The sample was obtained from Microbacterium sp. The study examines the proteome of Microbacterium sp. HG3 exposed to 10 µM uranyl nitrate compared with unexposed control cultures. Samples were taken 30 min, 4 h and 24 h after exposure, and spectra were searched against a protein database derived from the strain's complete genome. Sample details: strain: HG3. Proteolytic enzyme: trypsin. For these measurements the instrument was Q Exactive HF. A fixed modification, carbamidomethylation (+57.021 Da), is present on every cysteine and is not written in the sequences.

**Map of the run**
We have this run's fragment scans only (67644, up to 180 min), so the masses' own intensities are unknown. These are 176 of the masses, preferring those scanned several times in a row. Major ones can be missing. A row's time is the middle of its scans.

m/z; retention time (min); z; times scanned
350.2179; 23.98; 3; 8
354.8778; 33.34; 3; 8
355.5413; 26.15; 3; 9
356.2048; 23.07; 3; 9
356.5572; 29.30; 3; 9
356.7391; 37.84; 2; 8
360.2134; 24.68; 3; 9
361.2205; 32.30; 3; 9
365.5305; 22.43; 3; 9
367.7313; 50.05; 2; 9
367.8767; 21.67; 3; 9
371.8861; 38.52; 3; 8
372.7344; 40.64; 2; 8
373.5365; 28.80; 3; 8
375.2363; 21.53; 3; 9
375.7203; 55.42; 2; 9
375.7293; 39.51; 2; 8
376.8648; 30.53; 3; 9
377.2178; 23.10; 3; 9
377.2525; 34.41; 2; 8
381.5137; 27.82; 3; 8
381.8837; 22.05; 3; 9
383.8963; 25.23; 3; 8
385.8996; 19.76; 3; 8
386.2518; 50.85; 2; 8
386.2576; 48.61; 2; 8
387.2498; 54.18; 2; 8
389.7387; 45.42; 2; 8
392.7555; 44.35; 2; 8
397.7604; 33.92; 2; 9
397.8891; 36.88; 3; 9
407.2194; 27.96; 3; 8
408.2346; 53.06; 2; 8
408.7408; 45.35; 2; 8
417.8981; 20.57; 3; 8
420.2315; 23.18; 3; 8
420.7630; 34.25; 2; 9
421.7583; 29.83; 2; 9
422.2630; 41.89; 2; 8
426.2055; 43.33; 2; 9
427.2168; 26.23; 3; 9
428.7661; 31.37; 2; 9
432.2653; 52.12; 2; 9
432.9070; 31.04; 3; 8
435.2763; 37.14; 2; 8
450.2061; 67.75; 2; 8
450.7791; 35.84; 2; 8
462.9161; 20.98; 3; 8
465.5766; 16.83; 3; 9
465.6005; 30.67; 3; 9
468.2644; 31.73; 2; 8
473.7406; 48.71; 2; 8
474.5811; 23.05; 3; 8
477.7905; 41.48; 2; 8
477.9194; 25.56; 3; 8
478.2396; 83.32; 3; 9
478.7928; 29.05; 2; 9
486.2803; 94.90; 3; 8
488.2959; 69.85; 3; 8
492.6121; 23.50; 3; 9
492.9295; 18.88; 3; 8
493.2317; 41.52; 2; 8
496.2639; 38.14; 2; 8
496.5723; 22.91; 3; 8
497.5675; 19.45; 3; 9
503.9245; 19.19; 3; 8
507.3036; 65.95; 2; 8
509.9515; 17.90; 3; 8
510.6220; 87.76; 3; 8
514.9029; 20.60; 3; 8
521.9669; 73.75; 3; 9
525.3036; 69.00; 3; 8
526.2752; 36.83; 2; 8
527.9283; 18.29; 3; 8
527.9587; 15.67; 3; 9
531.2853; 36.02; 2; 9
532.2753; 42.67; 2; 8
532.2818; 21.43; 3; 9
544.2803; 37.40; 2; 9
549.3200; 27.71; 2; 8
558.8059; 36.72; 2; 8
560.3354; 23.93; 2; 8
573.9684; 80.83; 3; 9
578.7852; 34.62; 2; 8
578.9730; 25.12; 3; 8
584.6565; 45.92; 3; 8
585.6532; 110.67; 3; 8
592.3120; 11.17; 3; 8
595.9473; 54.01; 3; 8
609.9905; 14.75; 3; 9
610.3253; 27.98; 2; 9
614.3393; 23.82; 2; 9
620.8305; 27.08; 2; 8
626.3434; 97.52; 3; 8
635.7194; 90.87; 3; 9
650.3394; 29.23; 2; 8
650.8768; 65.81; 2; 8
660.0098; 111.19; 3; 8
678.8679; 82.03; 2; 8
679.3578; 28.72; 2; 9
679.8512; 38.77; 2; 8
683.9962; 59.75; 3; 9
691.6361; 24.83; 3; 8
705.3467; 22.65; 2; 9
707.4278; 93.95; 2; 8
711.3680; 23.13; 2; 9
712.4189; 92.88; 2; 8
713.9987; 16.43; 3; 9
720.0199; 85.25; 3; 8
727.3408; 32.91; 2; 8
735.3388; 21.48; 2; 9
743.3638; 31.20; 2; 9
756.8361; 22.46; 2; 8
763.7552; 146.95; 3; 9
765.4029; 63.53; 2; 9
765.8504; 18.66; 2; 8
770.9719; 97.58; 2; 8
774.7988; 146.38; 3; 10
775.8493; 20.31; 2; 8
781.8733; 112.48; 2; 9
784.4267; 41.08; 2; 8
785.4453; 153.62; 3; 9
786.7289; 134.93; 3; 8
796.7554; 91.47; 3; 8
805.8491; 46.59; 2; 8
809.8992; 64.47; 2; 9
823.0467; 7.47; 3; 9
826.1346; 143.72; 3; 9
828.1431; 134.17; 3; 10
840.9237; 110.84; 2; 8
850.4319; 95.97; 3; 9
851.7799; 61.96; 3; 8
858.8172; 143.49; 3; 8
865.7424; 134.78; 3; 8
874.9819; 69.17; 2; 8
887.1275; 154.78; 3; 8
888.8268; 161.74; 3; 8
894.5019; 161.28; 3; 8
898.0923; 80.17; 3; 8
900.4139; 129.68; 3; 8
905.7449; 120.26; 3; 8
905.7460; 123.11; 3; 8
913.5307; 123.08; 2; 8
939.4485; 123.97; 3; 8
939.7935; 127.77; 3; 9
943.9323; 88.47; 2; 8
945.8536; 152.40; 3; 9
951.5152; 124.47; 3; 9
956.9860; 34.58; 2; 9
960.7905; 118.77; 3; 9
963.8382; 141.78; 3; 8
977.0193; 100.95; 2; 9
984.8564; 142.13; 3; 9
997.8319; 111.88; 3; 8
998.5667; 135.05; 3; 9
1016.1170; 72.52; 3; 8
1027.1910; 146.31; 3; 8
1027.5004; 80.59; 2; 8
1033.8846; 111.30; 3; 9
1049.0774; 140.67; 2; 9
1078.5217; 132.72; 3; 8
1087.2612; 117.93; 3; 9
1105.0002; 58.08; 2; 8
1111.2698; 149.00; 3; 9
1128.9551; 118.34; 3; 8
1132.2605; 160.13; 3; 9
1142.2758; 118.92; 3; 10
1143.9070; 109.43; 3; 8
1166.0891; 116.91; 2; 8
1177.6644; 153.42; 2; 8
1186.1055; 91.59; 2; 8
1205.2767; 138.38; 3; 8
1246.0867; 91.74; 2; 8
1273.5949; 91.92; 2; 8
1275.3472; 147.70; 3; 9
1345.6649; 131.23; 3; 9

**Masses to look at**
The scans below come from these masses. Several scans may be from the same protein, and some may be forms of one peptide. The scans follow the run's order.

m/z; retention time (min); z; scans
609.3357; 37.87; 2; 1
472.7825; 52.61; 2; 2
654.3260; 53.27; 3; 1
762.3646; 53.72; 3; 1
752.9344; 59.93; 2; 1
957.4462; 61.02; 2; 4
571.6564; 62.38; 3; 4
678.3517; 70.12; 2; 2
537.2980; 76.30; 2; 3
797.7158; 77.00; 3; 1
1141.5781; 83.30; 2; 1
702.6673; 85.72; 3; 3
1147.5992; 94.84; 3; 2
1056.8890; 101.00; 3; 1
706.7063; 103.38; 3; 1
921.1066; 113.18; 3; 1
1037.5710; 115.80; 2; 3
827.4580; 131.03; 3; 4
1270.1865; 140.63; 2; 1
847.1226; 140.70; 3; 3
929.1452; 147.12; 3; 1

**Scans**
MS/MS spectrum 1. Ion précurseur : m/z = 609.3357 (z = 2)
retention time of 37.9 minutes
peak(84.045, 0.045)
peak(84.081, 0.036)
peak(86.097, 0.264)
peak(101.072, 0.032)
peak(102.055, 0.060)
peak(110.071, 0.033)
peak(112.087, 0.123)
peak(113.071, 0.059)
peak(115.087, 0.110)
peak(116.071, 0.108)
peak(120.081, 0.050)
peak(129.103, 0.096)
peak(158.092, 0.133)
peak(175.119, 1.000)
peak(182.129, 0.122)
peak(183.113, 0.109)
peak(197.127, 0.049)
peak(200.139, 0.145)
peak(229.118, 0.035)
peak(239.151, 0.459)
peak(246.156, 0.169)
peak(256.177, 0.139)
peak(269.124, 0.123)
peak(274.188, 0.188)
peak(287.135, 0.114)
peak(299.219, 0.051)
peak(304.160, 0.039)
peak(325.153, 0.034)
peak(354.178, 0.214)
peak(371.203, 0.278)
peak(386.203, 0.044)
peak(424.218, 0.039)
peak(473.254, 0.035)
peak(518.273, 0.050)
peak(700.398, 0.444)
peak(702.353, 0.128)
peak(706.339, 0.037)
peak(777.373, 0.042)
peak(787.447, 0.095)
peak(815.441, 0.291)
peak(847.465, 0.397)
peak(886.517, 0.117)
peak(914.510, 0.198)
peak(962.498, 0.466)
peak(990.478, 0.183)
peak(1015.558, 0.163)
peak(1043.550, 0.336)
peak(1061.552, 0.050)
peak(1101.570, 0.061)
Assigned peaks: 175.119 is y1, 962.498 is y8, 239.151 is b2-NH3, 700.398 is y6, 847.465 is y7, 1043.550 is b9, 815.441 is b7, 371.203 is b3, 86.097 is imm L/I, 354.178 is b3-NH3, 914.510 is b8, 1015.558 is a9, 256.177 is b2, 158.092 is y1-NH3, 702.353 is b6, 112.087 is imm R-NH3, 886.517 is a8, 287.135 is y2-NH3, 787.447 is a7, 1101.570 is y9-NH3, 102.055 is imm E, 120.081 is imm F, 518.273 is b4, 84.045 is imm E-H2O, 386.203 is y3-NH3, 304.160 is y2, 229.118 is int(VE)
Proposed sequence: VRDFPSLVER
Confidence: 0.99

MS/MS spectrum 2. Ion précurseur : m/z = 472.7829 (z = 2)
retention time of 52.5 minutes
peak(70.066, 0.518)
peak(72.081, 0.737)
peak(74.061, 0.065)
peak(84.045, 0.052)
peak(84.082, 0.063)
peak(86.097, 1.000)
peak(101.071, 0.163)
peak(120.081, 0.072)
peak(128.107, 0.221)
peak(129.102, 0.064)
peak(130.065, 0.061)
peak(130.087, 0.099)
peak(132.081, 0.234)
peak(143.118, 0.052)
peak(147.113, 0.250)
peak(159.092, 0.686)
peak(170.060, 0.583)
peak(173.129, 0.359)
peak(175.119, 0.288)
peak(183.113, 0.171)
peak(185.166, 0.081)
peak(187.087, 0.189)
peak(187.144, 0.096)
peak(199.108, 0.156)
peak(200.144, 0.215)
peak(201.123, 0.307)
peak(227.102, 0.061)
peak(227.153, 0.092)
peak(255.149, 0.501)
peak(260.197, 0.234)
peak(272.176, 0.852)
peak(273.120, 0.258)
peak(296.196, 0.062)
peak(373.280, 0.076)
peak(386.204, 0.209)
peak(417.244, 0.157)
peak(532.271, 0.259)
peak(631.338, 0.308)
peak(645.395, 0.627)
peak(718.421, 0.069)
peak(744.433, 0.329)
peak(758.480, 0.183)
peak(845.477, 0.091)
Assigned peaks: 86.097 is imm L/I, 272.176 is a2, 159.092 is imm W, 645.395 is y6, 273.120 is int(SGQ), 147.113 is y1, 260.197 is y2, 386.204 is int(ISGQ), 758.480 is y7, 101.071 is imm Q, 130.087 is y1-NH3, 373.280 is y3, 129.102 is y1-H2O, 84.082 is imm K-NH3, 84.045 is imm Q-NH3
Proposed sequence: WISGQLLK
Confidence: 0.99

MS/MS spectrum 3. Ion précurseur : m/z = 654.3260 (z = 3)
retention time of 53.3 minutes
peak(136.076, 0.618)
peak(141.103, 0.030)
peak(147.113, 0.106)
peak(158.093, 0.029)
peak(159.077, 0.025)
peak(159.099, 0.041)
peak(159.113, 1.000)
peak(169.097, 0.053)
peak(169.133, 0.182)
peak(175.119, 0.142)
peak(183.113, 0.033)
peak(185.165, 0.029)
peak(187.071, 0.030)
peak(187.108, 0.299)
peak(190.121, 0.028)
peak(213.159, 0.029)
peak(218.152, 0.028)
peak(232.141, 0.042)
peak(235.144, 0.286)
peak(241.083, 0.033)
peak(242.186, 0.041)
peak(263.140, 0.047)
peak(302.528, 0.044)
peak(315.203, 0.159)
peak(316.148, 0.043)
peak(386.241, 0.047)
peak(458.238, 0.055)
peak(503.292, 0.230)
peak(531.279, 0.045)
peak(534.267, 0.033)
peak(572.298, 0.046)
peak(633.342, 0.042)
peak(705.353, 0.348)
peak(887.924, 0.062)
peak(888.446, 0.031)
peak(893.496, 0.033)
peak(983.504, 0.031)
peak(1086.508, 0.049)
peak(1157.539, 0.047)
Assigned peaks: 159.113 is a2, 705.353 is y7, 187.108 is b2, 503.292 is y5, 175.119 is y1, 887.924 is y17^2+, 169.097 is b2-H2O, 1086.508 is b10, 1157.539 is b11, 316.148 is b3, 187.071 is int(EG), 158.093 is y1-NH3, 159.077 is int(AS)
Proposed sequence: SVEEGERIGEAVSDASGLR
Confidence: 0.90

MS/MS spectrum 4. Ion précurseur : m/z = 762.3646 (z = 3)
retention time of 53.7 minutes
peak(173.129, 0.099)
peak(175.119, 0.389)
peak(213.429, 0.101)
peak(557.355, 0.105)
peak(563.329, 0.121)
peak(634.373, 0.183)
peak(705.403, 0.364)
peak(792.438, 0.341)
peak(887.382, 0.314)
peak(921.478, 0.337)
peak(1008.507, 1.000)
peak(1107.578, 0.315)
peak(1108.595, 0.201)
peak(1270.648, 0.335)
Assigned peaks: 1008.507 is y10, 175.119 is y1, 705.403 is y7, 792.438 is y8, 921.478 is y9, 1270.648 is y12, 1107.578 is y11, 887.382 is b8, 634.373 is y6, 563.329 is y5
Proposed sequence: YGFHGTSHQYVSESAAAFLGR
Confidence: 0.99

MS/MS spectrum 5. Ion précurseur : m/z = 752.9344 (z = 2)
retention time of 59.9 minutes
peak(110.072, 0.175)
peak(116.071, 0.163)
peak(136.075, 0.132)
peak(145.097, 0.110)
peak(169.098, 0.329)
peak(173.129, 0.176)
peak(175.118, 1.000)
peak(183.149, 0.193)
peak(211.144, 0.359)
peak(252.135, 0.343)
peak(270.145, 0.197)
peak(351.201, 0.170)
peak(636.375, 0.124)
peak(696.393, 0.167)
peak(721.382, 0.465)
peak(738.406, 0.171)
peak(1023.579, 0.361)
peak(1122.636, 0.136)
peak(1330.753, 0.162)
Assigned peaks: 175.118 is y1, 721.382 is y5-NH3, 1023.579 is y8, 211.144 is b2, 252.135 is int(PAT-H2O), 169.098 is int(PA), 270.145 is int(PAT), 183.149 is a2, 738.406 is y5, 696.393 is y12^2+, 1330.753 is b12, 1122.636 is y9, 136.075 is imm Y, 636.375 is b7-H2O
Proposed sequence: IPATVTALPFYRR
Confidence: 0.99

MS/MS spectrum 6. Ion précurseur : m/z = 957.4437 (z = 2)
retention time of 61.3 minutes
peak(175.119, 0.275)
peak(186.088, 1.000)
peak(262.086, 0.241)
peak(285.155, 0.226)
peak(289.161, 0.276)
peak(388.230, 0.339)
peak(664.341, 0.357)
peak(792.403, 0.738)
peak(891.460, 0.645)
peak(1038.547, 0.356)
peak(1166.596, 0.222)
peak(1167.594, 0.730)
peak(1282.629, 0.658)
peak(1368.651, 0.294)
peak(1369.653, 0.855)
Assigned peaks: 186.088 is b2, 792.403 is y6, 891.460 is y7, 664.341 is y5, 1038.547 is y8, 388.230 is y3, 1368.651 is y11, 289.161 is y2, 175.119 is y1, 262.086 is int(NM[+15.9949]), 285.155 is b3, 1166.596 is y9
Proposed sequence: ANVNM[+15.9949]SDQFVQFEVNR
Confidence: 0.99

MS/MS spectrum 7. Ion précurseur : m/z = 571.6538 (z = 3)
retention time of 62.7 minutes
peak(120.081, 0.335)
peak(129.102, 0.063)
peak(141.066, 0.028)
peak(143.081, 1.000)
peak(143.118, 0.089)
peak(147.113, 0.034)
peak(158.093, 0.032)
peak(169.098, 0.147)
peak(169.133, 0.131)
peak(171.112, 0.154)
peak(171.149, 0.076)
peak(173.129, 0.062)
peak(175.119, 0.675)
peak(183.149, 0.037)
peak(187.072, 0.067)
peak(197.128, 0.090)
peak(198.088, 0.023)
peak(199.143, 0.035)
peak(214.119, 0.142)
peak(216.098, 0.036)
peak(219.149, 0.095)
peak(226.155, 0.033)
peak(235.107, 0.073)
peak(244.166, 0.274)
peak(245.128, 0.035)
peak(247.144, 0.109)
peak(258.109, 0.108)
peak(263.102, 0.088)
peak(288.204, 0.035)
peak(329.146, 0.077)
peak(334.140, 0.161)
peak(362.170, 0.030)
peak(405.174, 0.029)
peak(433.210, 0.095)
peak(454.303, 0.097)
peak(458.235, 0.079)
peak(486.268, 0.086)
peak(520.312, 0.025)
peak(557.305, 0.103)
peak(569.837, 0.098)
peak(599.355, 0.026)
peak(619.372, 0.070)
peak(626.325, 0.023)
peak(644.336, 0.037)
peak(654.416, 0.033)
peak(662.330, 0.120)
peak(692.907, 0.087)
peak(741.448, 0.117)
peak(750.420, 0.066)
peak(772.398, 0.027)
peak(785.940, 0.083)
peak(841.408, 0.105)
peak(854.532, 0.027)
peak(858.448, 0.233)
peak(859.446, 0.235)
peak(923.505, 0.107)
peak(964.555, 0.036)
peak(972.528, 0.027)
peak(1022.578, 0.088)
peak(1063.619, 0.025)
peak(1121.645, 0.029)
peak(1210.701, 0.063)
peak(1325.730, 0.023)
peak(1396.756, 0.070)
Assigned peaks: 143.081 is b2, 175.119 is y1, 120.081 is imm F, 334.140 is int(ADF), 171.112 is int(VA), 214.119 is b3, 169.133 is int(PV-CO), 247.144 is int(FV), 258.109 is int(AAD), 923.505 is y8-NH3, 569.837 is y10^2+, 433.210 is int(ADFV), 219.149 is int(FV-CO), 197.128 is int(PV), 143.118 is int(VA-CO), 263.102 is int(DF), 1022.578 is y9-NH3, 692.907 is y12^2+, 486.268 is y4, 785.940 is y14^2+, 329.146 is b4, 171.149 is int(VV-CO), 235.107 is int(DF-CO), 619.372 is y11^2+, 187.072 is int(AD), 750.420 is y13^2+, 199.143 is int(VV), 158.093 is y1-NH3, 362.170 is int(DFV), 1121.645 is y10-NH3, 599.355 is y5
Proposed sequence: AAADFVVVANRLPVDR
Confidence: 0.99
Likely co-fragmented peptide: RVDSVSQSLSSLPIPK (3+, m/z 571.66): 147.113 is y1, 244.166 is y2, 454.303 is y4, 458.235 is b4, 557.305 is b5, 644.336 is b6, 654.416 is y6, 741.448 is y7, 772.398 is b7, 854.532 is y8

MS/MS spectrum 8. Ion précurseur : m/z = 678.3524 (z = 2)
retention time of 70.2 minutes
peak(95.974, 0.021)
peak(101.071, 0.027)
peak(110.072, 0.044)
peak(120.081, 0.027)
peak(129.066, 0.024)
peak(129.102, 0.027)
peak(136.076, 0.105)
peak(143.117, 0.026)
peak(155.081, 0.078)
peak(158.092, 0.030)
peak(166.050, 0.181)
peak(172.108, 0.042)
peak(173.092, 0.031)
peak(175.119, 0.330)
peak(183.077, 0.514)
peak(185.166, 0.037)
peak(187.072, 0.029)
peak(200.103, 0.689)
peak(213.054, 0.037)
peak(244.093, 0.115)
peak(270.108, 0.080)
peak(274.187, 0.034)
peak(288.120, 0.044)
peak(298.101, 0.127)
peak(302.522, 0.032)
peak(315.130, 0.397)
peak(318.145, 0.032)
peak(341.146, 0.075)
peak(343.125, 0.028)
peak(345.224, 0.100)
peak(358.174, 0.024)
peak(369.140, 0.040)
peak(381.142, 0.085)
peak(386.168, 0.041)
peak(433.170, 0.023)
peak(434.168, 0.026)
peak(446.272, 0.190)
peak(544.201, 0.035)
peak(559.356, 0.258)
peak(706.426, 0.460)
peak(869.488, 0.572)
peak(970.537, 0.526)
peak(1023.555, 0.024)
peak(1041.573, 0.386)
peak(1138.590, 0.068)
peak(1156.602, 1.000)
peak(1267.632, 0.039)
Assigned peaks: 1156.602 is y10, 200.103 is b2, 869.488 is y7, 970.537 is y8, 183.077 is b2-NH3, 706.426 is y6, 315.130 is b3, 1041.573 is y9, 175.119 is y1, 559.356 is y5, 446.272 is y4, 298.101 is b3-NH3, 244.093 is int(QD), 136.076 is imm Y, 345.224 is y3, 270.108 is int(DAT-H2O), 155.081 is int(AT-H2O), 1138.590 is y10-H2O, 288.120 is int(DAT), 172.108 is a2, 386.168 is b4, 369.140 is b4-NH3, 1267.632 is y11-NH3, 274.187 is y2, 173.092 is int(AT), 158.092 is y1-NH3, 187.072 is int(DA), 120.081 is imm F, 101.071 is imm Q, 358.174 is a4, 1023.555 is y9-H2O
Proposed sequence: AQDATYFLTAVR
Confidence: 0.99

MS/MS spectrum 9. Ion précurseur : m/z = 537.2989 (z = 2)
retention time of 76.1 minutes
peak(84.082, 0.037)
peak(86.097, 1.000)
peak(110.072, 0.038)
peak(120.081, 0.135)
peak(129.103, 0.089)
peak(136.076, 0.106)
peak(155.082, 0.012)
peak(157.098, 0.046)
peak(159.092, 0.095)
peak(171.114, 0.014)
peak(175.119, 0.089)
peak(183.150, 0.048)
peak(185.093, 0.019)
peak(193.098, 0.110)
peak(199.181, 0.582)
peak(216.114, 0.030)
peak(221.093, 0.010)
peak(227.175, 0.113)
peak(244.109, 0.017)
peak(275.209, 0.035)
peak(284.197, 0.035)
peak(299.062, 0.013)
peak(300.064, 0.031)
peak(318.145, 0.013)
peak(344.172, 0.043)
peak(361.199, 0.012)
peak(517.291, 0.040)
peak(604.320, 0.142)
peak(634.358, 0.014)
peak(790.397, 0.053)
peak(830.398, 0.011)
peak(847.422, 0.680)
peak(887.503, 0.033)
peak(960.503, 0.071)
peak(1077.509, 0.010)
Assigned peaks: 86.097 is imm L/I, 847.422 is y7, 199.181 is a2, 604.320 is y5, 227.175 is b2, 159.092 is imm W, 175.119 is y1, 129.103 is int(GV-CO), 960.503 is y8, 790.397 is y6, 157.098 is int(GV), 344.172 is y2-NH3, 517.291 is y4, 284.197 is b3, 216.114 is int(GW-CO), 244.109 is int(GW), 171.114 is int(IG), 361.199 is y2, 830.398 is y7-NH3
Proposed sequence: IIGWSGVWR
Confidence: 0.99

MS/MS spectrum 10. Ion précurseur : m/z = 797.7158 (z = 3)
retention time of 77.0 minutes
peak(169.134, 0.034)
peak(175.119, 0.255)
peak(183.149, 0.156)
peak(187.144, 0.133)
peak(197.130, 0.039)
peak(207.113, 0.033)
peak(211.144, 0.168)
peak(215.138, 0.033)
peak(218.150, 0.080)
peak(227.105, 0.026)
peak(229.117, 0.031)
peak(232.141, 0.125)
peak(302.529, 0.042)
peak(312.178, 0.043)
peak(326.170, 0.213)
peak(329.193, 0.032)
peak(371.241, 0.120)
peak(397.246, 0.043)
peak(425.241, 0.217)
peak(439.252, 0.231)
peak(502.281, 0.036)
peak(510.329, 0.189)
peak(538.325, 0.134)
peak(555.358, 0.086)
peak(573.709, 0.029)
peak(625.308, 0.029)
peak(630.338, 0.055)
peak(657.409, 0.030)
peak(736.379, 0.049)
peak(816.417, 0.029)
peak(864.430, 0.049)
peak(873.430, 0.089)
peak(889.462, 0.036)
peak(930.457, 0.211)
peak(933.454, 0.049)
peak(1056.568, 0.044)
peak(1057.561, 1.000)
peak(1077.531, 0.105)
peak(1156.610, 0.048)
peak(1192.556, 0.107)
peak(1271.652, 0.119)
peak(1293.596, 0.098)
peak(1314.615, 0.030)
Assigned peaks: 175.119 is y1, 930.457 is y8, 371.241 is y3, 1192.556 is y10, 1077.531 is y9, 1293.596 is y11, 873.430 is y7, 630.338 is y5, 864.430 is b8, 933.454 is b9-H2O, 736.379 is b6, 502.281 is y4, 1314.615 is b12, 816.417 is y6
Proposed sequence: ERHEALGASFTDFGGWQMPVR
Confidence: 0.99
Likely co-fragmented peptide: LPIDVPAGVTVSVDGR (2+, m/z 797.94): 211.144 is b2, 232.141 is y2, 439.252 is b4, 538.325 is b5, 1057.561 is y11, 1271.652 is y13

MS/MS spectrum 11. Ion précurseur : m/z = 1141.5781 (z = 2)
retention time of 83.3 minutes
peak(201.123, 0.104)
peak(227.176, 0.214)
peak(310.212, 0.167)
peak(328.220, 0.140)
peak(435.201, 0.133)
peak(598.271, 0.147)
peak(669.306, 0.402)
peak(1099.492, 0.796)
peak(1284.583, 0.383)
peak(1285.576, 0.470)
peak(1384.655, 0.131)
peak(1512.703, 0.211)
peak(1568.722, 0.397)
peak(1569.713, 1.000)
Assigned peaks: 1099.492 is y10, 1285.576 is y12 iso1, 669.306 is y6, 1568.722 is y16, 1284.583 is y12, 227.176 is b2, 310.212 is b3-H2O, 598.271 is y5, 328.220 is b3, 435.201 is y4, 201.123 is y2-NH3
Proposed sequence: ILTVTSVGGAVGQPFADAYCGAK
Confidence: 0.90

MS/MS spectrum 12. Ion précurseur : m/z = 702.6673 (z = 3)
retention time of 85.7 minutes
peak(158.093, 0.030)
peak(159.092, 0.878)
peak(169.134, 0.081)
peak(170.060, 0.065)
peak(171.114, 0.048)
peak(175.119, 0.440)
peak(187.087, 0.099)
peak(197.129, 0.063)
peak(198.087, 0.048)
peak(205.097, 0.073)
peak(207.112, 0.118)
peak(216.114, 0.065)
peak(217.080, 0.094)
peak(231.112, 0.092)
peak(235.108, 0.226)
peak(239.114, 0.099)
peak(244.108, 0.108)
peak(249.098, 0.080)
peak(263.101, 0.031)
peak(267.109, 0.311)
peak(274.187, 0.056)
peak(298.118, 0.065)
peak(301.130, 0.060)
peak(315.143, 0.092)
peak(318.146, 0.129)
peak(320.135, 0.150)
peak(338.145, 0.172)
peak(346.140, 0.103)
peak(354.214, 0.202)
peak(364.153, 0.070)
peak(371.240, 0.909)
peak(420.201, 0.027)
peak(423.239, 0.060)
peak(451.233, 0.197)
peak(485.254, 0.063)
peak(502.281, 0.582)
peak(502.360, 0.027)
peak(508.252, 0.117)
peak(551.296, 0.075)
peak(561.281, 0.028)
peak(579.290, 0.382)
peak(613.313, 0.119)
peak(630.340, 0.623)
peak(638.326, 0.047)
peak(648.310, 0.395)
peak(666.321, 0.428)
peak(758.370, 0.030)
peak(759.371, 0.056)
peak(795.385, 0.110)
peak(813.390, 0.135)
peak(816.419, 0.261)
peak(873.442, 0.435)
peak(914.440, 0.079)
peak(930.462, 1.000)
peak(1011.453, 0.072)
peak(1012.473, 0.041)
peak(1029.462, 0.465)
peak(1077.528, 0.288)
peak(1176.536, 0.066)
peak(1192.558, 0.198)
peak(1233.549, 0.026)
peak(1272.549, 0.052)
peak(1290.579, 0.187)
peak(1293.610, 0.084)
Compared with scan 10, this peptide measures about 285.15 Da lighter. The peaks in common include scan 10's y4, y5, y6, y7, y8, y9, y10 and y11. Shifted by that mass: that scan's b6 to 451.233 (b4 here), b8 to 579.290 (b6 here), b12 to 1029.462 (b10 here).
Assigned peaks: 930.462 is y8, 371.240 is y3, 159.092 is imm W, 630.340 is y5, 502.281 is y4, 1029.462 is b10, 175.119 is y1, 873.442 is y7, 666.321 is b7, 648.310 is b7-H2O, 579.290 is b6, 267.109 is b2, 1077.528 is y9, 816.419 is y6, 235.108 is int(SF), 354.214 is y3-NH3, 1192.558 is y10, 451.233 is b4, 1290.579 is b13, 338.145 is b3, 320.135 is b3-H2O, 813.390 is b8, 613.313 is y5-NH3, 207.112 is int(SF-CO), 508.252 is b5, 795.385 is b8-H2O, 244.108 is int(GW), 346.140 is int(FTD-H2O), 239.114 is a2, 217.080 is int(TD), 315.143 is int(WQ), 1293.610 is y11, 169.134 is int(PV-CO), 249.098 is b2-H2O, 914.440 is b9, 551.296 is a6, 205.097 is int(FG), 1011.453 is b10-H2O, 364.153 is int(FTD), 1176.536 is b11, 216.114 is int(GW-CO), 197.129 is int(PV), 485.254 is y4-NH3, 423.239 is a4, 301.130 is int(GGW), 274.187 is y2, 171.114 is int(LG), 638.326 is a7, 263.101 is int(DF), 158.093 is y1-NH3, 561.281 is b6-H2O, 1233.549 is b12
Proposed sequence: HEALGASFTDFGGWQMPVR
Confidence: 0.99

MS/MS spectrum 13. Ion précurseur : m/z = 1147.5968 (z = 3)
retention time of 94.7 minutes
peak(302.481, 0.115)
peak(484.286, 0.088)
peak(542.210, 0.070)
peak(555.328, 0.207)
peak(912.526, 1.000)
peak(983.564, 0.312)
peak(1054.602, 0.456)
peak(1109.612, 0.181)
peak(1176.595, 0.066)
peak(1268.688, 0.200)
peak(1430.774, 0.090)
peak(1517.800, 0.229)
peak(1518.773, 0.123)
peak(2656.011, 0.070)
Assigned peaks: 912.526 is y9, 1054.602 is y11, 983.564 is y10, 1517.800 is b15, 555.328 is b5, 1268.688 is y13, 1109.612 is b11, 1430.774 is b14, 484.286 is b4, 542.210 is int(PDDVD)
Proposed sequence: DRLVAPVTTGVYSASPDDVDIDVAAPGLNAALTR isolated at M+1
Confidence: 0.90

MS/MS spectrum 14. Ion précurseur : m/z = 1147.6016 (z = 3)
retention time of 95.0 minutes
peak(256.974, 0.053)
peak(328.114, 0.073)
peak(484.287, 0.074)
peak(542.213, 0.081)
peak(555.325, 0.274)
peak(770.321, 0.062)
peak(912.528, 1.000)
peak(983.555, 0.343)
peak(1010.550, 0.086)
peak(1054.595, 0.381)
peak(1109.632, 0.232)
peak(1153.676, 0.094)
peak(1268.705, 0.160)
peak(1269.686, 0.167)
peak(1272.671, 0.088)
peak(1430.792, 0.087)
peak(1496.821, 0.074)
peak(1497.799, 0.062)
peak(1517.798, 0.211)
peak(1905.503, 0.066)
Assigned peaks: 912.528 is y9, 1054.595 is y11, 983.555 is y10, 555.325 is b5, 1109.632 is b11, 1517.798 is b15, 1268.705 is y13, 1153.676 is y12, 1272.671 is b12, 1430.792 is b14, 1010.550 is b10, 542.213 is int(PDDVD), 484.287 is b4, 1496.821 is y15, 328.114 is int(PDD)
Proposed sequence: DRLVAPVTTGVYSASPDDVDIDVAAPGLNAALTR isolated at M+1
Confidence: 0.90

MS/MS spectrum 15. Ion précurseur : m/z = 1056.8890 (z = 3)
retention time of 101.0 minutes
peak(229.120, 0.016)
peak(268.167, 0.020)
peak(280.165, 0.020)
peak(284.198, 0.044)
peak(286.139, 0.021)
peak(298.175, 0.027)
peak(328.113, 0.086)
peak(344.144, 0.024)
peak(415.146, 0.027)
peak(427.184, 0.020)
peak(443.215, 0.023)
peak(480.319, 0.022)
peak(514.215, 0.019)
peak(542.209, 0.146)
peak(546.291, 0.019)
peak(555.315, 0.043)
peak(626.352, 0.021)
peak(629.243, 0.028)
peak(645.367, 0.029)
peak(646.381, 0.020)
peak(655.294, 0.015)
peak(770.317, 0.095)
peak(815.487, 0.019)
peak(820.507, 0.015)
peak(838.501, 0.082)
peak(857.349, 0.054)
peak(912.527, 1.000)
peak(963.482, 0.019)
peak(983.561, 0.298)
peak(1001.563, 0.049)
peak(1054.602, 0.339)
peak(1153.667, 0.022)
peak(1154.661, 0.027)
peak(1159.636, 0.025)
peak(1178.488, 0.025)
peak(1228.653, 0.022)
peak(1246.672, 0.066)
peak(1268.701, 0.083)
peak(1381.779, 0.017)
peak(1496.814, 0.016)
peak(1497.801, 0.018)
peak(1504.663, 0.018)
Assigned peaks: 912.527 is y9, 1054.602 is y11, 983.561 is y10, 542.209 is int(PDDVD), 328.113 is int(PDD), 1268.701 is y13, 838.501 is b9, 1246.672 is b13, 1001.563 is b10, 284.198 is b3, 555.315 is int(PVTTGV), 645.367 is y6, 298.175 is int(PVT), 1154.661 is y12 iso1, 415.146 is int(SPDD), 1159.636 is b12, 344.144 is int(DID), 443.215 is int(DVDI), 1228.653 is b13-H2O, 1153.667 is y12, 480.319 is b5, 286.139 is int(DVA), 427.184 is int(PDDV), 268.167 is int(VAP), 280.165 is int(PVT-H2O), 1381.779 is y14, 1496.814 is y15, 229.120 is int(DI), 655.294 is int(PDDVDI)
Proposed sequence: LVAPVTTGVYSASPDDVDIDVAAPGLNAALTR
Confidence: 0.90

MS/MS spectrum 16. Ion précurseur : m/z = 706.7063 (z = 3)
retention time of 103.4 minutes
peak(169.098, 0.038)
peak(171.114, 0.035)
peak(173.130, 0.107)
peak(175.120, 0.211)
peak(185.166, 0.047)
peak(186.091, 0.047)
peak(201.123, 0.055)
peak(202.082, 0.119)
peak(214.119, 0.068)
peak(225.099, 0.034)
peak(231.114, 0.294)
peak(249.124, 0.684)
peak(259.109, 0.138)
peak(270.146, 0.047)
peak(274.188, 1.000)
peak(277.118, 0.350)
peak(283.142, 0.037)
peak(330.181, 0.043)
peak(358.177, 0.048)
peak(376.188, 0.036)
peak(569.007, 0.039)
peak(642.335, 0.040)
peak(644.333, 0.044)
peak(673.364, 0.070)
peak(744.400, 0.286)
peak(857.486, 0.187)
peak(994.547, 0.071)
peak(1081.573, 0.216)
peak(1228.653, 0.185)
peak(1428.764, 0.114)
Assigned peaks: 274.188 is y2, 249.124 is a2, 277.118 is b2, 744.400 is y7, 1081.573 is y10, 175.120 is y1, 857.486 is y8, 1228.653 is y11, 259.109 is b2-H2O, 202.082 is int(NS), 1428.764 is y13, 173.130 is int(SL-CO), 994.547 is y9, 673.364 is y6, 214.119 is int(VN), 201.123 is int(SL), 358.177 is b3-H2O, 376.188 is b3, 171.114 is int(IG), 225.099 is int(SH)
Proposed sequence: EFVNSLSLFSHLANIGDVR
Confidence: 0.99

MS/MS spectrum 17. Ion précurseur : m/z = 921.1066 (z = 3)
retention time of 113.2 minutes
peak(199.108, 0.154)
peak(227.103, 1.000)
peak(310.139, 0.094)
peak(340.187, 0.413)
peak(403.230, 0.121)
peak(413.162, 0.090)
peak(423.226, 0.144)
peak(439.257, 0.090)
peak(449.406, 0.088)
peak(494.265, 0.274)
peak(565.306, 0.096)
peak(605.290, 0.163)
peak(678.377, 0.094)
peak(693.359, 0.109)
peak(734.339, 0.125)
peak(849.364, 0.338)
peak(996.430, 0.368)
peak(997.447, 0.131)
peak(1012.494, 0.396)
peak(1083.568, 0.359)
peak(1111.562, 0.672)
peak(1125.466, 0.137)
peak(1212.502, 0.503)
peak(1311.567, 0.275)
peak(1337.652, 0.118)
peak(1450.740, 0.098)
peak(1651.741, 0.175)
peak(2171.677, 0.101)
Assigned peaks: 227.103 is int(PE), 1111.562 is b9, 1212.502 is y10, 340.187 is b5^2+, 1012.494 is b8, 996.430 is y8, 1083.568 is a9, 849.364 is y7, 1311.567 is y11, 605.290 is y5, 199.108 is int(PE-CO), 1125.466 is y9, 734.339 is y6, 403.230 is y3, 1337.652 is b11, 1450.740 is b12, 439.257 is int(VPEI)
Proposed sequence: FREVFEGFVPEIVSEFDESDVER
Confidence: 0.99

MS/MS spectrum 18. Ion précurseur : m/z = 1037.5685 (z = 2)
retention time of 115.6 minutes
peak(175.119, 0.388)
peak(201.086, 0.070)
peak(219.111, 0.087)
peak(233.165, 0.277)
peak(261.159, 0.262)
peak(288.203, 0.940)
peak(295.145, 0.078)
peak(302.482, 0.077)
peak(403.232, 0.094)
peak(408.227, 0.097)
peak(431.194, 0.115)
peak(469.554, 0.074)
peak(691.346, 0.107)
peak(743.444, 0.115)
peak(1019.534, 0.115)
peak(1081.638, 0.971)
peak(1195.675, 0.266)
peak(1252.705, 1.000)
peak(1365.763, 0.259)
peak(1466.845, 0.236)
Assigned peaks: 1252.705 is y11, 1081.638 is y9, 288.203 is y2, 175.119 is y1, 233.165 is a2, 1195.675 is y10, 261.159 is b2, 1365.763 is y12, 1466.845 is y13, 743.444 is y6, 691.346 is b6-H2O, 408.227 is b3, 403.232 is y3, 219.111 is int(FA), 295.145 is int(FF), 201.086 is int(AE)
Proposed sequence: LFFAETIGNPQINILDIR
Confidence: 0.99

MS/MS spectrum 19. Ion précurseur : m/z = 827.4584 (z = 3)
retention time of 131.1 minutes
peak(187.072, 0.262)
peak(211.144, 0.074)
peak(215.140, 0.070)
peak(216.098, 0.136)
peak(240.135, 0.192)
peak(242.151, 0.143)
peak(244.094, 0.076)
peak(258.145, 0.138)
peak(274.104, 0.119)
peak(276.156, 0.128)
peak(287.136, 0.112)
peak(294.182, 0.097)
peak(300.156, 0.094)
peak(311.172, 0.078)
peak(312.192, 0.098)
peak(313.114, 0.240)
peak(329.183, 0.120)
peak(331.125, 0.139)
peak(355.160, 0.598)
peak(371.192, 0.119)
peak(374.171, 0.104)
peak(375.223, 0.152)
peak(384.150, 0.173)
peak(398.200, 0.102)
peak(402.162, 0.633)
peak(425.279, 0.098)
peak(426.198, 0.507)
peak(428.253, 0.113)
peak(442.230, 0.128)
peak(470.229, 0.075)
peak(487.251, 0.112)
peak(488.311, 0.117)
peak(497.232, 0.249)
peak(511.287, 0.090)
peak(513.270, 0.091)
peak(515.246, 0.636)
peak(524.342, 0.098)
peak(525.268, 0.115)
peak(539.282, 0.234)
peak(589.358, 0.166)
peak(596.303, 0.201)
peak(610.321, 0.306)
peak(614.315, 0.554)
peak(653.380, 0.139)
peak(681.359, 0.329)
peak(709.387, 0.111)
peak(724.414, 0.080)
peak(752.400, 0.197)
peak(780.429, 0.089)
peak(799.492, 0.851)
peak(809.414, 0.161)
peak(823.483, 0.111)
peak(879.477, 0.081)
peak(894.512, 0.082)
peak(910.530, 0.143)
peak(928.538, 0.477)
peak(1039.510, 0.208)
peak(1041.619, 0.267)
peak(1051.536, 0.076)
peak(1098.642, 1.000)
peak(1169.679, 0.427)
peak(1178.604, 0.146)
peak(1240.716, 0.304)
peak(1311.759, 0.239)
Assigned peaks: none
Proposed sequence: no reliable match

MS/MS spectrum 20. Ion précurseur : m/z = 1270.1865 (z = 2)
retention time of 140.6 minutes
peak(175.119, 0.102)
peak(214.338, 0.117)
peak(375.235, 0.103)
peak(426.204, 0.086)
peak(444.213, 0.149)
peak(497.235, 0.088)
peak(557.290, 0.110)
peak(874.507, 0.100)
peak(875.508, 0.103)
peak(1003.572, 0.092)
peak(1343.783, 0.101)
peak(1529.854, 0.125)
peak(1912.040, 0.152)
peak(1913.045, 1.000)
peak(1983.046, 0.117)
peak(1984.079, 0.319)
Assigned peaks: 1912.040 is y17, 444.213 is b5, 1983.046 is y18, 557.290 is b6, 375.235 is y3, 875.508 is y8 iso1, 175.119 is y1, 874.507 is y8, 426.204 is b5-H2O
Proposed sequence: DLGSAIAPQSAWNLIQGVETLSLR
Confidence: 0.90

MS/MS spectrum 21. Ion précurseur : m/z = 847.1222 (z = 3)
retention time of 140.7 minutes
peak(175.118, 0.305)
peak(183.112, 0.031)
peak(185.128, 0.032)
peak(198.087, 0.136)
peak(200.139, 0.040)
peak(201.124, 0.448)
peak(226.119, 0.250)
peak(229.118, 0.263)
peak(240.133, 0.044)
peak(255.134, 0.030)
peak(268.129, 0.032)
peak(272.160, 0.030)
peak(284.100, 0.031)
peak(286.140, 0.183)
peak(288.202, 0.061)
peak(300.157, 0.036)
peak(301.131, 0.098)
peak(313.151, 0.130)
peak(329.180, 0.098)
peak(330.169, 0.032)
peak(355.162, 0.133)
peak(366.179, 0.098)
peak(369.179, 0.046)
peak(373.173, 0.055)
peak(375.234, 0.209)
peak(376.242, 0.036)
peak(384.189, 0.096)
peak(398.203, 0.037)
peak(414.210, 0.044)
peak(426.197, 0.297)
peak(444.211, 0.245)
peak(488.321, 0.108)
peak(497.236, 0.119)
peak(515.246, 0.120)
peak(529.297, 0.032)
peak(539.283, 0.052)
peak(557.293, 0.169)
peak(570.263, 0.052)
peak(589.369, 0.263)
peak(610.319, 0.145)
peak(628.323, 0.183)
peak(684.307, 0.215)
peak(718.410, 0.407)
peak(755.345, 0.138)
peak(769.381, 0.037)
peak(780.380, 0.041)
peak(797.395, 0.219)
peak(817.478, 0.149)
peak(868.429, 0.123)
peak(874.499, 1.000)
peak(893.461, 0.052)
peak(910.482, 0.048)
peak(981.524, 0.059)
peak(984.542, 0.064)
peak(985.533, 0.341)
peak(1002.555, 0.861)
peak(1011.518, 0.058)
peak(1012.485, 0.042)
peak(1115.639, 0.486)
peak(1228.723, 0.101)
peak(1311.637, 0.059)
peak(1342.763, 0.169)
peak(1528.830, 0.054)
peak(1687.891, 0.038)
The same neutral mass as scan 20, in a different charge state and at about the same time. Recurring here: that scan's b5, b6, y1, y3 and y8.
Assigned peaks: 874.499 is y8, 1002.555 is y9, 1115.639 is y10, 201.124 is a2, 718.410 is y6, 985.533 is y9-NH3, 175.118 is y1, 426.197 is b5-H2O, 589.369 is y5, 229.118 is b2, 226.119 is int(PQ), 444.211 is b5, 684.307 is int(PQSAWN), 375.234 is y3, 286.140 is b3, 628.323 is b7, 1342.763 is y12, 557.293 is b6, 817.478 is y7, 610.319 is b7-H2O, 355.162 is b4-H2O, 313.151 is int(PQS), 488.321 is y4, 1228.723 is y11, 301.131 is int(WN), 329.180 is int(LGSA), 384.189 is int(APQS), 984.542 is y9-H2O, 288.202 is y2, 1311.637 is b13, 1011.518 is b11, 373.173 is b4, 1528.830 is y13, 539.283 is b6-H2O, 570.263 is int(PQSAW), 414.210 is int(WNL), 185.128 is int(AI), 268.129 is b3-H2O, 529.297 is a6, 330.169 is int(VET), 272.160 is int(SAI)
Proposed sequence: DLGSAIAPQSAWNLIQGVETLSLR
Confidence: 0.99

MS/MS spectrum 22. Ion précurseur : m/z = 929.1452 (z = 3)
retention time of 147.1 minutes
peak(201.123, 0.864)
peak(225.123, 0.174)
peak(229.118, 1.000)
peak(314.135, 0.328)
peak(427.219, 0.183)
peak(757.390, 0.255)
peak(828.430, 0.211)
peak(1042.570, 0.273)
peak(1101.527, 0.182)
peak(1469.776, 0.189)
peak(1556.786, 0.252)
Assigned peaks: 229.118 is b2, 201.123 is a2, 1556.786 is y14
Proposed sequence: DLLDDVIDATGVEVDELSVAPTLEVR isolated at M+2
Confidence: 0.40
Other contenders: other 0.60

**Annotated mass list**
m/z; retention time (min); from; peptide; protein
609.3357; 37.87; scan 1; VRDFPSLVER; Glycine cleavage system protein T (A0ACD4B2Q3)
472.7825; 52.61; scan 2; WISGQLLK; -
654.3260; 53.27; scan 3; SVEEGERIGEAVSDASGLR; -
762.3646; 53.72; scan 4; YGFHGTSHQYVSESAAAFLGR; -
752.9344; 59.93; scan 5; IPATVTALPFYRR; Glycine cleavage system protein T (A0ACD4B2Q3)
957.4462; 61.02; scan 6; ANVNM[+15.9949]SDQFVQFEVNR; -
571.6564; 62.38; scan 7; AAADFVVVANRLPVDR; Trehalose-6-phosphate synthase (A0AAJ5SJM2)
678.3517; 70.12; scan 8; AQDATYFLTAVR; Trehalose-6-phosphate synthase (A0AAJ5SJM2)
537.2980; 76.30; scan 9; IIGWSGVWR; FAD-dependent oxidoreductase (A0ACD4B4V6)
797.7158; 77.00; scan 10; ERHEALGASFTDFGGWQMPVR; Glycine cleavage system protein T (A0ACD4B2Q3)
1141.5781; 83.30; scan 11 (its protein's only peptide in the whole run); ILTVTSVGGAVGQPFADAYCGAK; SDR family NAD(P)-dependent oxidoreductase (A0ACD4B519) (rests on one peptide)
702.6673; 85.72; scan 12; HEALGASFTDFGGWQMPVR; Glycine cleavage system protein T (A0ACD4B2Q3)
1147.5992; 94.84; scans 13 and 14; DRLVAPVTTGVYSASPDDVDIDVAAPGLNAALTR isolated at M+1; FAD-dependent oxidoreductase (A0ACD4B4V6)
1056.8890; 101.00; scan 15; LVAPVTTGVYSASPDDVDIDVAAPGLNAALTR; FAD-dependent oxidoreductase (A0ACD4B4V6)
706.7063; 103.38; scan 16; EFVNSLSLFSHLANIGDVR; Bifunctional o-acetylhomoserine/o-acetylserine sulfhydrylase (A0AAJ5SJU6)
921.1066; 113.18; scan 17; FREVFEGFVPEIVSEFDESDVER; -
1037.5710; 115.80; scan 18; LFFAETIGNPQINILDIR; Bifunctional o-acetylhomoserine/o-acetylserine sulfhydrylase (A0AAJ5SJU6)
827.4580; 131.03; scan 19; unknown; -
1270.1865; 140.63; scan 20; DLGSAIAPQSAWNLIQGVETLSLR; Bifunctional o-acetylhomoserine/o-acetylserine sulfhydrylase (A0AAJ5SJU6)
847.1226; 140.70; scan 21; DLGSAIAPQSAWNLIQGVETLSLR; Bifunctional o-acetylhomoserine/o-acetylserine sulfhydrylase (A0AAJ5SJU6)
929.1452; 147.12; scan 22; DLLDDVIDATGVEVDELSVAPTLEVR isolated at M+2 (only a guess); -

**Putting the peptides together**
- Scans 1, 5, 10 and 12: 4 peptides of Glycine cleavage system protein T (NMQ05_11875, A0ACD4B2Q3, Microbacterium maritypicum). These scans cover residues 11-31, 130-139 and 386-398 of its 400 residues.
- Scans 7 and 8: 2 peptides of Trehalose-6-phosphate synthase (PWF71_09415, A0AAJ5SJM2, Microbacterium maritypicum). These scans cover residues 2-17 and 195-206 of its 470 residues.
- Scans 9, 13, 14 and 15: 3 peptides of FAD-dependent oxidoreductase (NMQ05_16325, A0ACD4B4V6, Microbacterium maritypicum). These scans cover residues 136-144 and 176-209 of its 519 residues.
- Scans 16, 18, 20 and 21: 3 peptides of Bifunctional o-acetylhomoserine/o-acetylserine sulfhydrylase (PWF71_10400, A0AAJ5SJU6, Microbacterium maritypicum). These scans cover residues 153-170, 275-298 and 361-379 of its 440 residues.